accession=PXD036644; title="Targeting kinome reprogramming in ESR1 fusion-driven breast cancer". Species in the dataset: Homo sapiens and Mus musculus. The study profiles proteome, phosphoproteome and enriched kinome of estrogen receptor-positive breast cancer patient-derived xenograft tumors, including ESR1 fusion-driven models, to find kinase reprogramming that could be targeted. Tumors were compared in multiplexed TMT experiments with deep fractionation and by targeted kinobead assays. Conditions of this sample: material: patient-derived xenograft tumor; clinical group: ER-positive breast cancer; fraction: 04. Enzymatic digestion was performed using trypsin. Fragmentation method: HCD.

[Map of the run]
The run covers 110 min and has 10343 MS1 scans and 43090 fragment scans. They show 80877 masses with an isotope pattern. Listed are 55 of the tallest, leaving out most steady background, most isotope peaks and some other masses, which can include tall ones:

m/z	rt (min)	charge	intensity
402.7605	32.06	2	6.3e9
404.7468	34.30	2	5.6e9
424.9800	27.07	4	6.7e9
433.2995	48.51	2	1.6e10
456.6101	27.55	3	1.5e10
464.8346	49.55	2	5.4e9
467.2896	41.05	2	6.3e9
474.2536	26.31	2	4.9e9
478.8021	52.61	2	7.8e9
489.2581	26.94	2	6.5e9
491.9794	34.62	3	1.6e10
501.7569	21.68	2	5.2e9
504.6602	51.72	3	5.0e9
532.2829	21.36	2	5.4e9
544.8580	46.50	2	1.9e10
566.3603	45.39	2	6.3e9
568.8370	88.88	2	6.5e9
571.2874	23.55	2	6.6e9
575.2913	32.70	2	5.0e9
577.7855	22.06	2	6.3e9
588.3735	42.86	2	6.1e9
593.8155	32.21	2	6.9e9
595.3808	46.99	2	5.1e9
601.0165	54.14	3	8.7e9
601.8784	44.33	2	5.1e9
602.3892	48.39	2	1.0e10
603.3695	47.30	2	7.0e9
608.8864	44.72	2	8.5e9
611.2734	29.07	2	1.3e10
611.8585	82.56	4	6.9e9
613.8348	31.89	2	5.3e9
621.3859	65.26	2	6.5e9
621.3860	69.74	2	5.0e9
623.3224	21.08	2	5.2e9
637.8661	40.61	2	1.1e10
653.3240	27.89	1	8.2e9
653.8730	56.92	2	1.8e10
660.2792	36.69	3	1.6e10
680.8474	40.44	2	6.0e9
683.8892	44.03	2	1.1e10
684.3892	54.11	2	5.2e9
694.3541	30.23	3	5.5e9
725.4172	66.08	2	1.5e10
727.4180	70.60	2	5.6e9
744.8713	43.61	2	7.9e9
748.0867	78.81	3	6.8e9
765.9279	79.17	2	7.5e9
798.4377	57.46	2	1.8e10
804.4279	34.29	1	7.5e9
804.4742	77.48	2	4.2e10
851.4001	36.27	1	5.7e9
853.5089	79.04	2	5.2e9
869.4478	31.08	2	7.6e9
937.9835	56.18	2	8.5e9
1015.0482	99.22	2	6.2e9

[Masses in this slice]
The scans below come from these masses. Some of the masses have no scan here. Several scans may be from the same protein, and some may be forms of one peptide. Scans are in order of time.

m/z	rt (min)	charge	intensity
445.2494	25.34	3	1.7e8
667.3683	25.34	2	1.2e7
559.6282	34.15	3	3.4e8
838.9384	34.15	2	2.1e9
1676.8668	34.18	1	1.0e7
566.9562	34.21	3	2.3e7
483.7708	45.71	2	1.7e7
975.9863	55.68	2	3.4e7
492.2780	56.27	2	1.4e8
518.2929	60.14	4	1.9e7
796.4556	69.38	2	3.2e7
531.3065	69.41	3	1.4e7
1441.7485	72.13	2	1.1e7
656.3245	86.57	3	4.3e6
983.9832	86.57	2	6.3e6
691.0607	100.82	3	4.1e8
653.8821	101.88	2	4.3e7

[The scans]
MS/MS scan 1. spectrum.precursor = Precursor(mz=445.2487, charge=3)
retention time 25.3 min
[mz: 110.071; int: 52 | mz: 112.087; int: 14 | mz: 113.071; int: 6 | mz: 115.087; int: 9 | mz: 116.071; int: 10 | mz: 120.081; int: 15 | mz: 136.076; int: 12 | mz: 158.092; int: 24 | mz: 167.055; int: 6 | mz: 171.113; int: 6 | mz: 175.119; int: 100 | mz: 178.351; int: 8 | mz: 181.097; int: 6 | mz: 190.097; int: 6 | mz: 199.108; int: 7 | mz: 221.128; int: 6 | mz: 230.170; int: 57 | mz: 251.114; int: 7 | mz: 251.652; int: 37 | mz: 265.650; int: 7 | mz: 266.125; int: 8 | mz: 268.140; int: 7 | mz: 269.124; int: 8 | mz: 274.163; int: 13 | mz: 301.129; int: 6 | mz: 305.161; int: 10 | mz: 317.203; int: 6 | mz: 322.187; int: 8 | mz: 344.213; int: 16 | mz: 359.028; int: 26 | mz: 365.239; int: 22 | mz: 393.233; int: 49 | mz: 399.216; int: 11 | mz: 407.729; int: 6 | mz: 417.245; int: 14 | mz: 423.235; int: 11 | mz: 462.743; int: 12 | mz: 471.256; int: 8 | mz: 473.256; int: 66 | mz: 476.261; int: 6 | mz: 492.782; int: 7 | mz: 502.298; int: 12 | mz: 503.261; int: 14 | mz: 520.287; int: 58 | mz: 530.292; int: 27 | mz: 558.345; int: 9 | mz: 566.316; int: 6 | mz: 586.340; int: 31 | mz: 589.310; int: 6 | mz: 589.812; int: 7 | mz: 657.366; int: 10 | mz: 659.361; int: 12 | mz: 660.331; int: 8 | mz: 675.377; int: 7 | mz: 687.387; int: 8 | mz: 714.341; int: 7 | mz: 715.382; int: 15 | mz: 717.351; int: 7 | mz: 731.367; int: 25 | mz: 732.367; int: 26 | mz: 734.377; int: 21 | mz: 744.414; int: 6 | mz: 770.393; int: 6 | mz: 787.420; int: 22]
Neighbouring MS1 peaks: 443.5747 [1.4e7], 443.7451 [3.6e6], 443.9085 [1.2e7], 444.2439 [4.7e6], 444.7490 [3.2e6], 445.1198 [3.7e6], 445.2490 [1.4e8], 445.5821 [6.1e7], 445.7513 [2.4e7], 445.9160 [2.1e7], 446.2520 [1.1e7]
Assignments: 175.119 -> y1 | 322.187 -> y2 | 423.235 -> y3 | 520.287 -> y4 | 471.256 -> y7++ | 393.233 -> b1 | 530.292 -> b2 | 265.650 -> b2++ | 407.729 -> b4++ | 158.092 -> y1-NH3 | 305.161 -> y2-NH3 | 503.261 -> y4-NH3 | 659.361 -> y5-NH3 | 787.420 -> y6-NH3 | 462.743 -> y7-NH3++ | 399.216 -> b4-NH3++ | 365.239 -> a1 | 502.298 -> a2 | 171.113 -> internal-PT-CO | 181.097 -> internal-PT-H2O | 199.108 -> internal-PT | 266.125 -> internal-HQ | 110.071 -> immonium H | 112.087 -> immonium R-NH3 | 120.081 -> immonium F | 136.076 -> immonium Y | 230.170 -> intact tag
ID: [TMT6plex]-YHQRPTFR (prob. 99%)

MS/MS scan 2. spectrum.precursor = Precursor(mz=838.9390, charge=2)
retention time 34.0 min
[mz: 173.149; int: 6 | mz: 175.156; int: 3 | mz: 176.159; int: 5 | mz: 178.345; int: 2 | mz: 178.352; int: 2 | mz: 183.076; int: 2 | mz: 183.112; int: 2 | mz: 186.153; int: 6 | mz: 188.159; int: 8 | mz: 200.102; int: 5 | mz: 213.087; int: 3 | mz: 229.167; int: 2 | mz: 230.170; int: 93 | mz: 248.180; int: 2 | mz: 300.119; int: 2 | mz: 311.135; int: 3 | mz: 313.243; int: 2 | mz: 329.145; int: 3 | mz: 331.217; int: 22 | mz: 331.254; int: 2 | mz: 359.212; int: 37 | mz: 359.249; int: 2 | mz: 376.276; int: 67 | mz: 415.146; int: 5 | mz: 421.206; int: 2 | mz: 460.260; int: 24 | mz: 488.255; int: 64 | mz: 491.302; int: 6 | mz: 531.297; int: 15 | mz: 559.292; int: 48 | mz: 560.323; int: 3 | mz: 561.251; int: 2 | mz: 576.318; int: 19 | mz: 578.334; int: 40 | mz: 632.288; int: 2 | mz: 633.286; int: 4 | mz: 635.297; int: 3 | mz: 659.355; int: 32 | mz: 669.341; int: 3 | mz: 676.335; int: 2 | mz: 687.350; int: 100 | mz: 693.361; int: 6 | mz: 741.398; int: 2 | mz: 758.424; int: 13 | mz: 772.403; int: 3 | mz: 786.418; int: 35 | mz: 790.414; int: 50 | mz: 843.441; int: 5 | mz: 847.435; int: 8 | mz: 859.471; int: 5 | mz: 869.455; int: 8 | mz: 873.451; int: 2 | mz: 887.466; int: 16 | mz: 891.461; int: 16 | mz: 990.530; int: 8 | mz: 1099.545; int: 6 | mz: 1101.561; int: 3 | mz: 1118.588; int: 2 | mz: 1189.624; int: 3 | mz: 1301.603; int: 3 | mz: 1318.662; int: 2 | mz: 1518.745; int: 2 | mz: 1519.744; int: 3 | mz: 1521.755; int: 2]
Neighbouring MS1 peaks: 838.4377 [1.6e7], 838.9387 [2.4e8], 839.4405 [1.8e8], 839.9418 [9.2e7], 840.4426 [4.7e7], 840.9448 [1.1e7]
Assignments: 376.276 -> y1 | 491.302 -> y2 | 578.334 -> y3 | 693.361 -> y4 | 790.414 -> y5 | 891.461 -> y6 | 990.530 -> y7 | 1118.588 -> y8 | 1189.624 -> y9 | 1318.662 -> y10 | 359.212 -> b1 | 488.255 -> b2 | 559.292 -> b3 | 687.350 -> b4 | 786.418 -> b5 | 887.466 -> b6 | 1099.545 -> b8 | 1301.603 -> b10 | 359.249 -> y1-NH3 | 560.323 -> y3-H2O | 676.335 -> y4-NH3 | 772.403 -> y5-H2O | 873.451 -> y6-H2O | 1101.561 -> y8-NH3 | 669.341 -> b4-H2O | 869.455 -> b6-H2O | 331.217 -> a1 | 460.260 -> a2 | 531.297 -> a3 | 659.355 -> a4 | 758.424 -> a5 | 859.471 -> a6 | 200.102 -> internal-AQ | 213.087 -> internal-PD | 300.119 -> internal-PDS | 311.135 -> internal-EAQ-H2O | 329.145 -> internal-EAQ | 415.146 -> internal-PDSD | 230.170 -> intact tag
ID: [TMT6plex]-EEAQVTPDSDK[TMT6plex] (prob. 99%)

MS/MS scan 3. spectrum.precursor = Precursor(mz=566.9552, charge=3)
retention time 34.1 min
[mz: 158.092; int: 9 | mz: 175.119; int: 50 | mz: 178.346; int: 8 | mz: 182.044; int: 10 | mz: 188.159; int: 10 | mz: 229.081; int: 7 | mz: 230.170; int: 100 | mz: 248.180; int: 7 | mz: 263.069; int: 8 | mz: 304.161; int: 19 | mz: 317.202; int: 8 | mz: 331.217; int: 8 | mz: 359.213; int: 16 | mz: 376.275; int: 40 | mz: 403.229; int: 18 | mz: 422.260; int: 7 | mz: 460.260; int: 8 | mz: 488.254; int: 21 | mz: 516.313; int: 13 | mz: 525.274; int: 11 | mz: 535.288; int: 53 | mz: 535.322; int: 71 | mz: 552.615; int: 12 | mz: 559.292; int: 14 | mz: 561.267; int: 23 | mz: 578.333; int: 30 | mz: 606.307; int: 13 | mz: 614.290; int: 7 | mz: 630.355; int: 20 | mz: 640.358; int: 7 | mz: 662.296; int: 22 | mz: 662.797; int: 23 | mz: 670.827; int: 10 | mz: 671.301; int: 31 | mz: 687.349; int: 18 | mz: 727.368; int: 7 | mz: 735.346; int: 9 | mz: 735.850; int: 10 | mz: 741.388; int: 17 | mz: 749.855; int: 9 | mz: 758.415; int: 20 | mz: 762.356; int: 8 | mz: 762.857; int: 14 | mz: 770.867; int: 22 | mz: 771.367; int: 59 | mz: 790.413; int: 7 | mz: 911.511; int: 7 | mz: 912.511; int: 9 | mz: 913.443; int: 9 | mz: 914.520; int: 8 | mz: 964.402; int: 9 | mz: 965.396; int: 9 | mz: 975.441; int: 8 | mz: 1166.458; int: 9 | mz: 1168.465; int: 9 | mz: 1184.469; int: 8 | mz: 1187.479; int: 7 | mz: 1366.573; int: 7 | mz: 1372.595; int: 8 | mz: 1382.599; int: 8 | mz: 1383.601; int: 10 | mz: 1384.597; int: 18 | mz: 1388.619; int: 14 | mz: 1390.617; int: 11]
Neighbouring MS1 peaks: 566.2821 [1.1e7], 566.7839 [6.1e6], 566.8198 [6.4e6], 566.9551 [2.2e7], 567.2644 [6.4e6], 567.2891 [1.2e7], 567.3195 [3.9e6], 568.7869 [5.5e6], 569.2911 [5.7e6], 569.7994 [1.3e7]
Compared with scan 2, the neutral mass is about 21.98 Da heavier. Shared peaks include scan 2's b1, b2, b3, b4, y1 and y3. Shifted by that mass: that scan's y6 to 913.443.
Assignments: 376.275 -> y1 | 578.333 -> y3 | 913.443 -> y6 | 606.307 -> y9++ | 670.827 -> y10++ | 359.213 -> b1 | 488.254 -> b2 | 559.292 -> b3 | 687.349 -> b4 | 331.217 -> a1 | 460.260 -> a2 | 230.170 -> intact tag
ID: [TMT6plex]-EEAQVTPDSDK[TMT6plex] + a sodium ion in place of a proton (+21.982 Da) (site open) (prob. 90%)

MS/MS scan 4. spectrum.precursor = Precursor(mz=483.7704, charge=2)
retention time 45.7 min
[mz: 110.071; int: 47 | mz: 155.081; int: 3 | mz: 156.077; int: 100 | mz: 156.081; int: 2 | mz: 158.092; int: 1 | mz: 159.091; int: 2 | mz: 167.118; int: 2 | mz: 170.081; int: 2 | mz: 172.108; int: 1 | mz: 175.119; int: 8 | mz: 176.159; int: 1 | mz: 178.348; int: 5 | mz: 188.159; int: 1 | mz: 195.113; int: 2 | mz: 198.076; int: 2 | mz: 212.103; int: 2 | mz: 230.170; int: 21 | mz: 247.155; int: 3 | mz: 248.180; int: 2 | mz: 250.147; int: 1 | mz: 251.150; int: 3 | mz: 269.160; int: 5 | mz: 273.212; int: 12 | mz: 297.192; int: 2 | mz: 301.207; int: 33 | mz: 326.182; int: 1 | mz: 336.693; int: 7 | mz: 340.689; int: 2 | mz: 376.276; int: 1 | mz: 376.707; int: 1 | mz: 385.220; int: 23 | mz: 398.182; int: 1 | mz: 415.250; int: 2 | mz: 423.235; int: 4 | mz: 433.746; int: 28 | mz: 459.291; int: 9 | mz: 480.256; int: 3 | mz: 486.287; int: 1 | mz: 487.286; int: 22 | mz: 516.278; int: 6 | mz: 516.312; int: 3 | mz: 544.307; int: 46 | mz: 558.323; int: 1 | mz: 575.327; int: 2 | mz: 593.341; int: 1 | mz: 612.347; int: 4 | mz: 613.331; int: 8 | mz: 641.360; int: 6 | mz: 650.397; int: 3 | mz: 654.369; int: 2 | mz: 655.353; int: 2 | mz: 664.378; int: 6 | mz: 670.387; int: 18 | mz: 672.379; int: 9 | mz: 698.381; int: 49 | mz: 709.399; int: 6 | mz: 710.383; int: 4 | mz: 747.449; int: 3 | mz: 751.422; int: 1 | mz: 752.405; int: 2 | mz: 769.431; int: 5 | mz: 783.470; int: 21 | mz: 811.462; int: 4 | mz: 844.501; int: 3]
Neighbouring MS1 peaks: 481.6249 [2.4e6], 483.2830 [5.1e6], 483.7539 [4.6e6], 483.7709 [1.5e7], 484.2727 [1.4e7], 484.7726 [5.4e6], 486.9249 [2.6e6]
Assignments: 156.077 -> y1 | 269.160 -> y2 | 326.182 -> y3 | 423.235 -> y4 | 480.256 -> y5 | 301.207 -> b1 | 487.286 -> b2 | 544.307 -> b3 | 641.360 -> b4 | 698.381 -> b5 | 811.462 -> b6 | 251.150 -> y2-H2O | 273.212 -> a1 | 459.291 -> a2 | 516.312 -> a3 | 670.387 -> a5 | 783.470 -> a6 | 155.081 -> internal-GP | 212.103 -> internal-GPG | 398.182 -> internal-WGPG | 110.071 -> immonium H | 159.091 -> immonium W | 230.170 -> intact tag
ID: [TMT6plex]-AWGPGLH (prob. 98%)

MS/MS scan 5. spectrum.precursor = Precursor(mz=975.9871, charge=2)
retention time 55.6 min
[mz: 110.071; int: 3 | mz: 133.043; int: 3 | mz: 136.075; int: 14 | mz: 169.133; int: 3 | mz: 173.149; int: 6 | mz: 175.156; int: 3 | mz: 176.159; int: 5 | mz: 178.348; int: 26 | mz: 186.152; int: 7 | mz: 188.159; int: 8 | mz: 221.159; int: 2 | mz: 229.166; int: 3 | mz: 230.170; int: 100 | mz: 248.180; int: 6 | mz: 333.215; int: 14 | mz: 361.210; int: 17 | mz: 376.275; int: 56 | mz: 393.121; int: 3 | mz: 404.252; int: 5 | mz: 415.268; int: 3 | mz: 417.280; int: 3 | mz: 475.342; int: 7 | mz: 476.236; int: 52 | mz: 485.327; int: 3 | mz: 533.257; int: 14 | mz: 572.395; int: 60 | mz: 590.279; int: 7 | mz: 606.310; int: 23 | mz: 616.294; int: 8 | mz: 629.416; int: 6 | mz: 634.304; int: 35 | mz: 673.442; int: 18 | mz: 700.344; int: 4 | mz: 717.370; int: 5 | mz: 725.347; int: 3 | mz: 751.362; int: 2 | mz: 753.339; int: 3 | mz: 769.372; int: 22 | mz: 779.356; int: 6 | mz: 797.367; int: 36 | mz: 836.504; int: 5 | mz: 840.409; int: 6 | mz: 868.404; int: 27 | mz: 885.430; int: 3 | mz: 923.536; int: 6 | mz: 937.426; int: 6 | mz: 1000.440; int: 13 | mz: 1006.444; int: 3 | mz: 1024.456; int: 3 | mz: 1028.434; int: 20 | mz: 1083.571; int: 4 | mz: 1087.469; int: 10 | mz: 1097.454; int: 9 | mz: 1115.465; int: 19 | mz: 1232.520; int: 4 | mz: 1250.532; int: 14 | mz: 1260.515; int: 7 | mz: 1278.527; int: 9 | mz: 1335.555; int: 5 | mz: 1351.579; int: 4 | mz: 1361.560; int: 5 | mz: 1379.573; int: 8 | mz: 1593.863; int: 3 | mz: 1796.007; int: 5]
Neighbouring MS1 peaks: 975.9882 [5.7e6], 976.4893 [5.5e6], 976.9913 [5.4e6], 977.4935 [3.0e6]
Assignments: 376.275 -> y1 | 475.342 -> y2 | 572.395 -> y3 | 673.442 -> y4 | 836.504 -> y5 | 923.536 -> y6 | 1083.571 -> y7 | 361.210 -> b1 | 476.236 -> b2 | 533.257 -> b3 | 634.304 -> b4 | 797.367 -> b5 | 868.404 -> b6 | 1028.434 -> b7 | 1115.465 -> b8 | 1278.527 -> b9 | 1379.573 -> b10 | 616.294 -> b4-H2O | 779.356 -> b5-H2O | 1097.454 -> b8-H2O | 1260.515 -> b9-H2O | 1361.560 -> b10-H2O | 333.215 -> a1 | 606.310 -> a4 | 769.372 -> a5 | 840.409 -> a6 | 1000.440 -> a7 | 1087.469 -> a8 | 1250.532 -> a9 | 1351.579 -> a10 | 133.043 -> immonium C(cam) | 136.075 -> immonium Y | 230.170 -> intact tag
ID: [TMT6plex]-MDGTYAC[Carbamidomethyl]SYTPVK[TMT6plex] (prob. 99%)

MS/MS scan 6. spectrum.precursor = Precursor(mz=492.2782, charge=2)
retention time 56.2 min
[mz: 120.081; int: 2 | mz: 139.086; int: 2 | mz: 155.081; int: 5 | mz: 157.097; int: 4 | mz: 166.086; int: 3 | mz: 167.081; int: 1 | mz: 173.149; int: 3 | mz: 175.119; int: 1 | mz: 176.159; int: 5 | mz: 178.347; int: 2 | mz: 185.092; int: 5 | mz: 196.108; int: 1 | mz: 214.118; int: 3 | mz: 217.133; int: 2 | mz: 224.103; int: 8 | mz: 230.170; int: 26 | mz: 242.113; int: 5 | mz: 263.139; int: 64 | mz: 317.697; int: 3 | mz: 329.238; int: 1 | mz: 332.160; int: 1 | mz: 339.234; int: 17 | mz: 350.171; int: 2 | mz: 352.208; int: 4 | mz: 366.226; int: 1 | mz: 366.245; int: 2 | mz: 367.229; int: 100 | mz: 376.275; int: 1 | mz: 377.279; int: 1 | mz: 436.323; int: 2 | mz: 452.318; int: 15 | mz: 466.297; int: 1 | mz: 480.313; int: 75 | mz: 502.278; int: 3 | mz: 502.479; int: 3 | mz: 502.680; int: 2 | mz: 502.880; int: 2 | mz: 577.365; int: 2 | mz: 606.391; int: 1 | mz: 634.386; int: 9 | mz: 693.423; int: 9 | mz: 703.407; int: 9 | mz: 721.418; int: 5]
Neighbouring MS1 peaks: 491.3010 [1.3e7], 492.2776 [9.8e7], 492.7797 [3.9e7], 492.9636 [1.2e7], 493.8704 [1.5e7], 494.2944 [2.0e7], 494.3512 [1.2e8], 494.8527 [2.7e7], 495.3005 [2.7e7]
Assignments: 166.086 -> y1 | 263.139 -> y2 | 350.171 -> y3 | 367.229 -> b1 | 480.313 -> b2 | 577.365 -> b3 | 634.386 -> b4 | 317.697 -> b4++ | 721.418 -> b5 | 332.160 -> y3-H2O | 703.407 -> b5-H2O | 352.208 -> b5-H2O++ | 339.234 -> a1 | 452.318 -> a2 | 606.391 -> a4 | 693.423 -> a5 | 155.081 -> internal-PG | 157.097 -> internal-SP-CO | 167.081 -> internal-SP-H2O | 185.092 -> internal-SP | 224.103 -> internal-PGS-H2O | 242.113 -> internal-PGS | 120.081 -> immonium F | 230.170 -> intact tag
ID: [TMT6plex]-HIPGSPF (prob. 98%)

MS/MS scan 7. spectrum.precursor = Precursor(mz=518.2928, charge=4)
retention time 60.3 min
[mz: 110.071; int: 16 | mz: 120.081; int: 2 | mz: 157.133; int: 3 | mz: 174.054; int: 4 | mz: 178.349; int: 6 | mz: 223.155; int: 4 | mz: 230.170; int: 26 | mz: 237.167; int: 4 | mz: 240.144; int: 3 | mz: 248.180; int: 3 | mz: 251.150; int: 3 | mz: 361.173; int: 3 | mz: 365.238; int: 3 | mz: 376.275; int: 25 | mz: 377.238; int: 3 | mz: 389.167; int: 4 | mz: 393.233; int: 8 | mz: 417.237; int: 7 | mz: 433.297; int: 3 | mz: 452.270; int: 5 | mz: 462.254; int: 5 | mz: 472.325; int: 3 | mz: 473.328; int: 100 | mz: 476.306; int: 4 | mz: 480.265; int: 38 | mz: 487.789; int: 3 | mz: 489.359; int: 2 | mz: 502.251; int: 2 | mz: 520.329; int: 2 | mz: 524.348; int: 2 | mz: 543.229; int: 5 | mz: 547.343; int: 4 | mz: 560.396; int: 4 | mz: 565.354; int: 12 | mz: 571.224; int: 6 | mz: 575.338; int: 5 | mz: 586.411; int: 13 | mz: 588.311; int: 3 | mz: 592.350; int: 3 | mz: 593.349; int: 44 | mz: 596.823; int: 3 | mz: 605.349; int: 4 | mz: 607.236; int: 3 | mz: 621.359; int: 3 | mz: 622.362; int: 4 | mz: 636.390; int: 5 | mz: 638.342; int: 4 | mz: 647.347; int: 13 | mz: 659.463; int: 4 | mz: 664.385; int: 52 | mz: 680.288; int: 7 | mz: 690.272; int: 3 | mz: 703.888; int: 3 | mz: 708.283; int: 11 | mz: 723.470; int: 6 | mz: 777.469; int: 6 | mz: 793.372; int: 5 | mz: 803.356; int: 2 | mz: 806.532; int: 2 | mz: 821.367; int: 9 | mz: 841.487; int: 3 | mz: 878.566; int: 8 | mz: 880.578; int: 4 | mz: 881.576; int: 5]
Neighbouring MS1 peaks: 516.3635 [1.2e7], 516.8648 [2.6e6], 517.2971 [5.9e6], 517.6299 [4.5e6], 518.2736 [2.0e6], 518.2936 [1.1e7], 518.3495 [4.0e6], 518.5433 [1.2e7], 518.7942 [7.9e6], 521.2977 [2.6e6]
Assignments: 376.275 -> y1 | 473.328 -> y2 | 237.167 -> y2++ | 586.411 -> y3 | 723.470 -> y4 | 487.789 -> y7++ | 596.823 -> y8++ | 647.347 -> y9++ | 703.888 -> y10++ | 393.233 -> b1 | 480.265 -> b2 | 593.349 -> b3 | 664.385 -> b4 | 777.469 -> b5 | 588.311 -> y8-NH3++ | 638.342 -> y9-H2O++ | 462.254 -> b2-H2O | 575.338 -> b3-H2O | 365.238 -> a1 | 452.270 -> a2 | 565.354 -> a3 | 636.390 -> a4 | 223.155 -> internal-HI-CO | 251.150 -> internal-HI | 389.167 -> internal-GGHH | 110.071 -> immonium H | 230.170 -> intact tag
ID: [TMT6plex]-YSIAITW[Dioxidation]GGHHIPK[TMT6plex] (prob. 90%)

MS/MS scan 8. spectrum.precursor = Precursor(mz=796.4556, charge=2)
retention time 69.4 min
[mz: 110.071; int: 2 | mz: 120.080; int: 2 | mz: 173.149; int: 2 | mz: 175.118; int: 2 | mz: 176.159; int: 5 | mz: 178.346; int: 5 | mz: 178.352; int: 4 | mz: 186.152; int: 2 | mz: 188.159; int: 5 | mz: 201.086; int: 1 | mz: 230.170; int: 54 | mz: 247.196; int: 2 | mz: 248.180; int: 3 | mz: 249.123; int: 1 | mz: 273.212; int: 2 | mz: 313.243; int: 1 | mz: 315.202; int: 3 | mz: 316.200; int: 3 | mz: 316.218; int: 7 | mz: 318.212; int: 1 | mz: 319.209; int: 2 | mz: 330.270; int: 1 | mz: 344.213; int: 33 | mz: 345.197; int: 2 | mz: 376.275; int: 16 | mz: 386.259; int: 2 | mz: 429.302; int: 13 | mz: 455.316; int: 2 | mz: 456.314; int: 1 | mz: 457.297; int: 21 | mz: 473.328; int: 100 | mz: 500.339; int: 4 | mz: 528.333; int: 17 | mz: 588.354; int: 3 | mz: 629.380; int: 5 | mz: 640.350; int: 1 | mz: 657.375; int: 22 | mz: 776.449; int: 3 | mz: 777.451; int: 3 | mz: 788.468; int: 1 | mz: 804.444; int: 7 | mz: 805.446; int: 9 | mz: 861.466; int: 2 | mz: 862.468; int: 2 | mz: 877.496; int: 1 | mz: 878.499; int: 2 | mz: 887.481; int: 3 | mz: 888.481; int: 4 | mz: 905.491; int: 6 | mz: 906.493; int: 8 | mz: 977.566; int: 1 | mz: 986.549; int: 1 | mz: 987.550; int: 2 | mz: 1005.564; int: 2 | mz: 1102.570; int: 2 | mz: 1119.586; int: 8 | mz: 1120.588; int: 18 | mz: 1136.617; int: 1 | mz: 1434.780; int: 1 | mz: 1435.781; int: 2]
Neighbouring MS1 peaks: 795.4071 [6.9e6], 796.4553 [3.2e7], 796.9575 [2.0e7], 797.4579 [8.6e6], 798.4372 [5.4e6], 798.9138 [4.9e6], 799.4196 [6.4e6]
Assignments: 376.275 -> y1 | 473.328 -> y2 | 588.354 -> y3 | 788.468 -> y5 | 344.213 -> b1 | 457.297 -> b2 | 528.333 -> b3 | 657.375 -> b4 | 804.444 -> b5 | 905.491 -> b6 | 1119.586 -> b8 | 455.316 -> y2-H2O | 640.350 -> b4-NH3 | 887.481 -> b6-H2O | 986.549 -> b7-H2O | 1102.570 -> b8-NH3 | 316.218 -> a1 | 429.302 -> a2 | 500.339 -> a3 | 629.380 -> a4 | 776.449 -> a5 | 877.496 -> a6 | 201.086 -> internal-AE | 249.123 -> internal-FT | 120.080 -> immonium F | 230.170 -> intact tag
ID: [TMT6plex]-NLAEFTVDPK[TMT6plex] (prob. 99%)

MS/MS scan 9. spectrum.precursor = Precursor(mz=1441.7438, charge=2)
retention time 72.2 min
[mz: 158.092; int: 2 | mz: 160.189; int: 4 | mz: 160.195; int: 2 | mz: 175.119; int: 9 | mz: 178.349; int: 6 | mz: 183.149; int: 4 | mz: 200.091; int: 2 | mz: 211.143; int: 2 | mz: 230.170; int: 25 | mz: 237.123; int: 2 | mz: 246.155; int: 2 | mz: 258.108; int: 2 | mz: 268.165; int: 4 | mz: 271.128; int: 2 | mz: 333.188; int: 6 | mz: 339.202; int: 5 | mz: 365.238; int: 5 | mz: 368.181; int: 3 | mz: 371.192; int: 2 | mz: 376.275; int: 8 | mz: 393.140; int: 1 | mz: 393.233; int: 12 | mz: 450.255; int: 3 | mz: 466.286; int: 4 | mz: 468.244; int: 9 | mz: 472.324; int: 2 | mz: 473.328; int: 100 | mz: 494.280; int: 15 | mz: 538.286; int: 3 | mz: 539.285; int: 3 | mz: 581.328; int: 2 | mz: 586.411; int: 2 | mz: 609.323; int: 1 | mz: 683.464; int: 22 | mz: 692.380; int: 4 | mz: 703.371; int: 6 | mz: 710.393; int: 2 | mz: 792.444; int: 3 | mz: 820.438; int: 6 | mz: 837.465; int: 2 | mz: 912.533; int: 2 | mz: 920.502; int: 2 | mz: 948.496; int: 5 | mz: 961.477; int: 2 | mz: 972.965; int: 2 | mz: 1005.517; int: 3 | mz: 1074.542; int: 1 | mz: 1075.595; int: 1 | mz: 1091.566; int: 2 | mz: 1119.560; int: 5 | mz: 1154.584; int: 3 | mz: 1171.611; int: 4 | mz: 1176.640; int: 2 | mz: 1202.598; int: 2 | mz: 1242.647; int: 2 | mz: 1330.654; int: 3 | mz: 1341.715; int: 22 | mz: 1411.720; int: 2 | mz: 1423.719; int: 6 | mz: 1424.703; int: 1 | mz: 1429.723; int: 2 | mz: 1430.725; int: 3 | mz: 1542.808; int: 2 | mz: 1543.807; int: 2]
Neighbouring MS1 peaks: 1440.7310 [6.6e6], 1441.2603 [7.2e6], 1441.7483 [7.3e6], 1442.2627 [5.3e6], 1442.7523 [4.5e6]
Assignments: 376.275 -> y1 | 473.328 -> y2 | 586.411 -> y3 | 683.464 -> y4 | 912.533 -> y7 | 1075.595 -> y8 | 1176.640 -> y9 | 393.233 -> b1 | 494.280 -> b2 | 692.380 -> b4 | 820.438 -> b5 | 948.496 -> b6 | 1005.517 -> b7 | 1119.560 -> b8 | 1202.598 -> b9-CH4SO | 365.238 -> a1 | 466.286 -> a2 | 792.444 -> a5 | 920.502 -> a6 | 1091.566 -> a8 | 183.149 -> internal-PI-CO | 211.143 -> internal-PI | 393.140 -> internal-YGGD | 230.170 -> intact tag
ID: [TMT6plex]-YTPTQQGNM[Oxidation]Q[Deamidated]VLVTYGGDPIPK[TMT6plex] (prob. 60%); alternatively [TMT6plex]-YTPTQQGNM[Oxidation]QVLVTYGGDPIPK[TMT6plex] with an M+1 precursor (prob. 30%)
A deamidated peptide is hard to tell from a heavier isotope of the unmodified one.

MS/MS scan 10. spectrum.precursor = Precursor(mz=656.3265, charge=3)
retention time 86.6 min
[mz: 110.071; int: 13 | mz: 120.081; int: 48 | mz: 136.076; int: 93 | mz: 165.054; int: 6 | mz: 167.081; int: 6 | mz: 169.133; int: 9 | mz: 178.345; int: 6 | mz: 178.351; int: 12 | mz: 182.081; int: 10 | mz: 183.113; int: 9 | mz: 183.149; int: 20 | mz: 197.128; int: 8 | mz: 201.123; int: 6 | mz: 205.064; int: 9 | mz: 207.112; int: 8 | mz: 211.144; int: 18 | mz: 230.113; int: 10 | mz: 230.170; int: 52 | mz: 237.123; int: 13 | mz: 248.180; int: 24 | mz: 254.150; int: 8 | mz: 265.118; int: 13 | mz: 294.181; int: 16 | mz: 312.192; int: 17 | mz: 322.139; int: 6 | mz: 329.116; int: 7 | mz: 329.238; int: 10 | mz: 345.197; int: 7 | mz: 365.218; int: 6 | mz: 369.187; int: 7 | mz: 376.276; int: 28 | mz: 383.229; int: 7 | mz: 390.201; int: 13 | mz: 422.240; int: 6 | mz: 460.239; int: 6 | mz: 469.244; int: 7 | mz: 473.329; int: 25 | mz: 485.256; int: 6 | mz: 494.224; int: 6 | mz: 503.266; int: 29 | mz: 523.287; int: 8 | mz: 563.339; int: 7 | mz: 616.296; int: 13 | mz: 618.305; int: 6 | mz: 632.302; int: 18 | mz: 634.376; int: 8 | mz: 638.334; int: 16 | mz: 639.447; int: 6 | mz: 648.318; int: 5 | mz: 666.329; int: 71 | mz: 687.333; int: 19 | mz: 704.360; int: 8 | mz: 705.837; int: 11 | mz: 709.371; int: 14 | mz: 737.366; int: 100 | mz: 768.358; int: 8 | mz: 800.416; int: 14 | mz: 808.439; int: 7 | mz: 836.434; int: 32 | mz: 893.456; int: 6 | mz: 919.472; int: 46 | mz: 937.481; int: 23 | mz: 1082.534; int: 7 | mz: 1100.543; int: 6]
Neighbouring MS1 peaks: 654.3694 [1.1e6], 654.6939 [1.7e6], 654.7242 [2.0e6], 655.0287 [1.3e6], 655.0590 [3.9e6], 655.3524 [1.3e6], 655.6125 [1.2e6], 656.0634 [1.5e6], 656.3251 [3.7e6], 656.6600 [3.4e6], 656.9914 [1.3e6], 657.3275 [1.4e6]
Assignments: 182.081 -> y1 | 329.116 -> y2 | 768.358 -> y7 | 345.197 -> b1 | 503.266 -> b3 | 666.329 -> b4 | 737.366 -> b5 | 836.434 -> b6 | 937.481 -> b7 | 1100.543 -> b8 | 265.118 -> y2-CH4SO | 322.139 -> y3-CH4SO | 494.224 -> y5-CH4SO | 704.360 -> y7-CH4SO | 485.256 -> b3-H2O | 648.318 -> b4-H2O | 919.472 -> b7-H2O | 1082.534 -> b8-H2O | 638.334 -> a4 | 709.371 -> a5 | 808.439 -> a6 | 169.133 -> internal-VP-CO | 183.113 -> internal-VT-H2O | 183.149 -> internal-PL-CO | 197.128 -> internal-VP | 201.123 -> internal-VT | 205.064 -> internal-GM[Oxidation] | 211.144 -> internal-PL | 230.113 -> internal-TAG | 294.181 -> internal-PLT-H2O | 312.192 -> internal-PLT | 383.229 -> internal-PLTA | 136.076 -> immonium Y | 230.170 -> intact tag
ID: [TMT6plex]-DGTYAVTYVPLTAGM[Oxidation]Y (prob. 95%)

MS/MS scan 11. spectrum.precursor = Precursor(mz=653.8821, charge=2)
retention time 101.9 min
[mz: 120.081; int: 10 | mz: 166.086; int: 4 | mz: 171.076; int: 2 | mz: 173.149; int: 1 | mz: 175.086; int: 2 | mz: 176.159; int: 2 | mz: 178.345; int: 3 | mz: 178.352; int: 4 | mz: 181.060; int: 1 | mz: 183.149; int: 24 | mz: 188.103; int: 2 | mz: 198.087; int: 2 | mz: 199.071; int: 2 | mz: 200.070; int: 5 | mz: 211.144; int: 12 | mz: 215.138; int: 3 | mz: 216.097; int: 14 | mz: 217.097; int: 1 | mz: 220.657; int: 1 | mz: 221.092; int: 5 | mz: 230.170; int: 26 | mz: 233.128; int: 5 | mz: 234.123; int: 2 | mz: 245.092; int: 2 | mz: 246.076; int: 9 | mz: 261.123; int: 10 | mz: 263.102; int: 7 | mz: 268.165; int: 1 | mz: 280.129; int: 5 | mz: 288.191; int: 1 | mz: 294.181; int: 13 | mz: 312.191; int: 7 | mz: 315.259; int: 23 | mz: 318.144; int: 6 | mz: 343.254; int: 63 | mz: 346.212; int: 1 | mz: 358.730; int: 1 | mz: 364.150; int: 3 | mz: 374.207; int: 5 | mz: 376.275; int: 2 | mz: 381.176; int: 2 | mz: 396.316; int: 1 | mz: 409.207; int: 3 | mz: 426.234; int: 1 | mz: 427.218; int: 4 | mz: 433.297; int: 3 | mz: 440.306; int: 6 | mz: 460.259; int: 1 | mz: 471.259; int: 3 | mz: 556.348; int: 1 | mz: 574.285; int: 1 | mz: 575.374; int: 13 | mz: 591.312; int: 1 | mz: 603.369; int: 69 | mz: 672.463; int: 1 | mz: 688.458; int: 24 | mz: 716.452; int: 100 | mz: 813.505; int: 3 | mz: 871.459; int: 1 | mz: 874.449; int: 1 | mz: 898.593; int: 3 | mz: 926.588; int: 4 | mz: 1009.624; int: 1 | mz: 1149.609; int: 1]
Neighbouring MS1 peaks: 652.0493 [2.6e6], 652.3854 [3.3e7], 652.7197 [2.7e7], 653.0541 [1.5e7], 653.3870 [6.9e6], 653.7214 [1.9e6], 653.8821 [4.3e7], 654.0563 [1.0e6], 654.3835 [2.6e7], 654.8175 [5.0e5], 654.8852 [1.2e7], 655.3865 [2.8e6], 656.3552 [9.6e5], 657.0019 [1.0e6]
Assignments: 166.086 -> y1 | 280.129 -> y2 | 381.176 -> y3 | 591.312 -> y5 | 343.254 -> b1 | 440.306 -> b2 | 603.369 -> b3 | 716.452 -> b4 | 813.505 -> b5 | 926.588 -> b6 | 263.102 -> y2-NH3 | 364.150 -> y3-NH3 | 574.285 -> y5-NH3 | 1009.624 -> b7-H2O | 315.259 -> a1 | 575.374 -> a3 | 688.458 -> a4 | 898.593 -> a6 | 183.149 -> internal-LP-CO | 188.103 -> internal-TN-CO | 198.087 -> internal-TN-H2O | 211.144 -> internal-LP | 215.138 -> internal-IT | 216.097 -> internal-TN | 233.128 -> internal-PY-CO | 261.123 -> internal-PY | 294.181 -> internal-PIT-H2O | 312.191 -> internal-PIT | 374.207 -> internal-PYL | 426.234 -> internal-PITN | 471.259 -> internal-PYLP | 120.081 -> immonium F | 230.170 -> intact tag
ID: [TMT6plex]-IPYLPITNF (prob. 99%)

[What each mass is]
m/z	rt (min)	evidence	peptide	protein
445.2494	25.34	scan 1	[TMT6plex]-YHQRPTFR	FLNB
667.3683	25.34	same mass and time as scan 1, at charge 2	[TMT6plex]-YHQRPTFR	FLNB
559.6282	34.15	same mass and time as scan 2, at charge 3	[TMT6plex]-EEAQVTPDSDK[TMT6plex]	FLNB
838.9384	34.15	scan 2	[TMT6plex]-EEAQVTPDSDK[TMT6plex]	FLNB
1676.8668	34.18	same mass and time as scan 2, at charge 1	[TMT6plex]-EEAQVTPDSDK[TMT6plex]	FLNB
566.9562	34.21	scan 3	[TMT6plex]-EEAQVTPDSDK[TMT6plex] with a sodium ion in place of a proton (+21.982 Da) (unlocalised)	FLNB
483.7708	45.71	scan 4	[TMT6plex]-AWGPGLH	FLNB
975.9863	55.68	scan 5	[TMT6plex]-MDGTYAC[Carbamidomethyl]SYTPVK[TMT6plex]	FLNB
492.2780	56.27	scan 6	[TMT6plex]-HIPGSPF	FLNB (or a close relative)
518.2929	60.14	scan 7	[TMT6plex]-YSIAITW[Dioxidation]GGHHIPK[TMT6plex]	FLNB
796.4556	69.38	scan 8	[TMT6plex]-NLAEFTVDPK[TMT6plex]	FLNB
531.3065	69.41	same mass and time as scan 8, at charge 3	[TMT6plex]-NLAEFTVDPK[TMT6plex]	FLNB
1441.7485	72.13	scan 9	[TMT6plex]-YTPTQQGNM[Oxidation]Q[Deamidated]VLVTYGGDPIPK[TMT6plex] (uncertain)	FLNB
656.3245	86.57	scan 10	[TMT6plex]-DGTYAVTYVPLTAGM[Oxidation]Y	FLNB
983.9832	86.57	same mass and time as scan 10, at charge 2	[TMT6plex]-DGTYAVTYVPLTAGM[Oxidation]Y	FLNB
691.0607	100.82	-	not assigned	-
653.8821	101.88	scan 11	[TMT6plex]-IPYLPITNF	FLNB

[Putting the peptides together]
- Scans 1, 2, 3, 4, 5, 6, 7, 8, 9, 10 and 11: 10 peptides of Filamin-B (FLNB, O75369, Homo sapiens). These scans cover residues 66-73, 153-161, 301-311, 523-536, 554-560, 664-673, 700-712, 910-931, 1117-1123 and 1187-1202 of its 2602 residues. 1 of the peptides could also come from a close relative.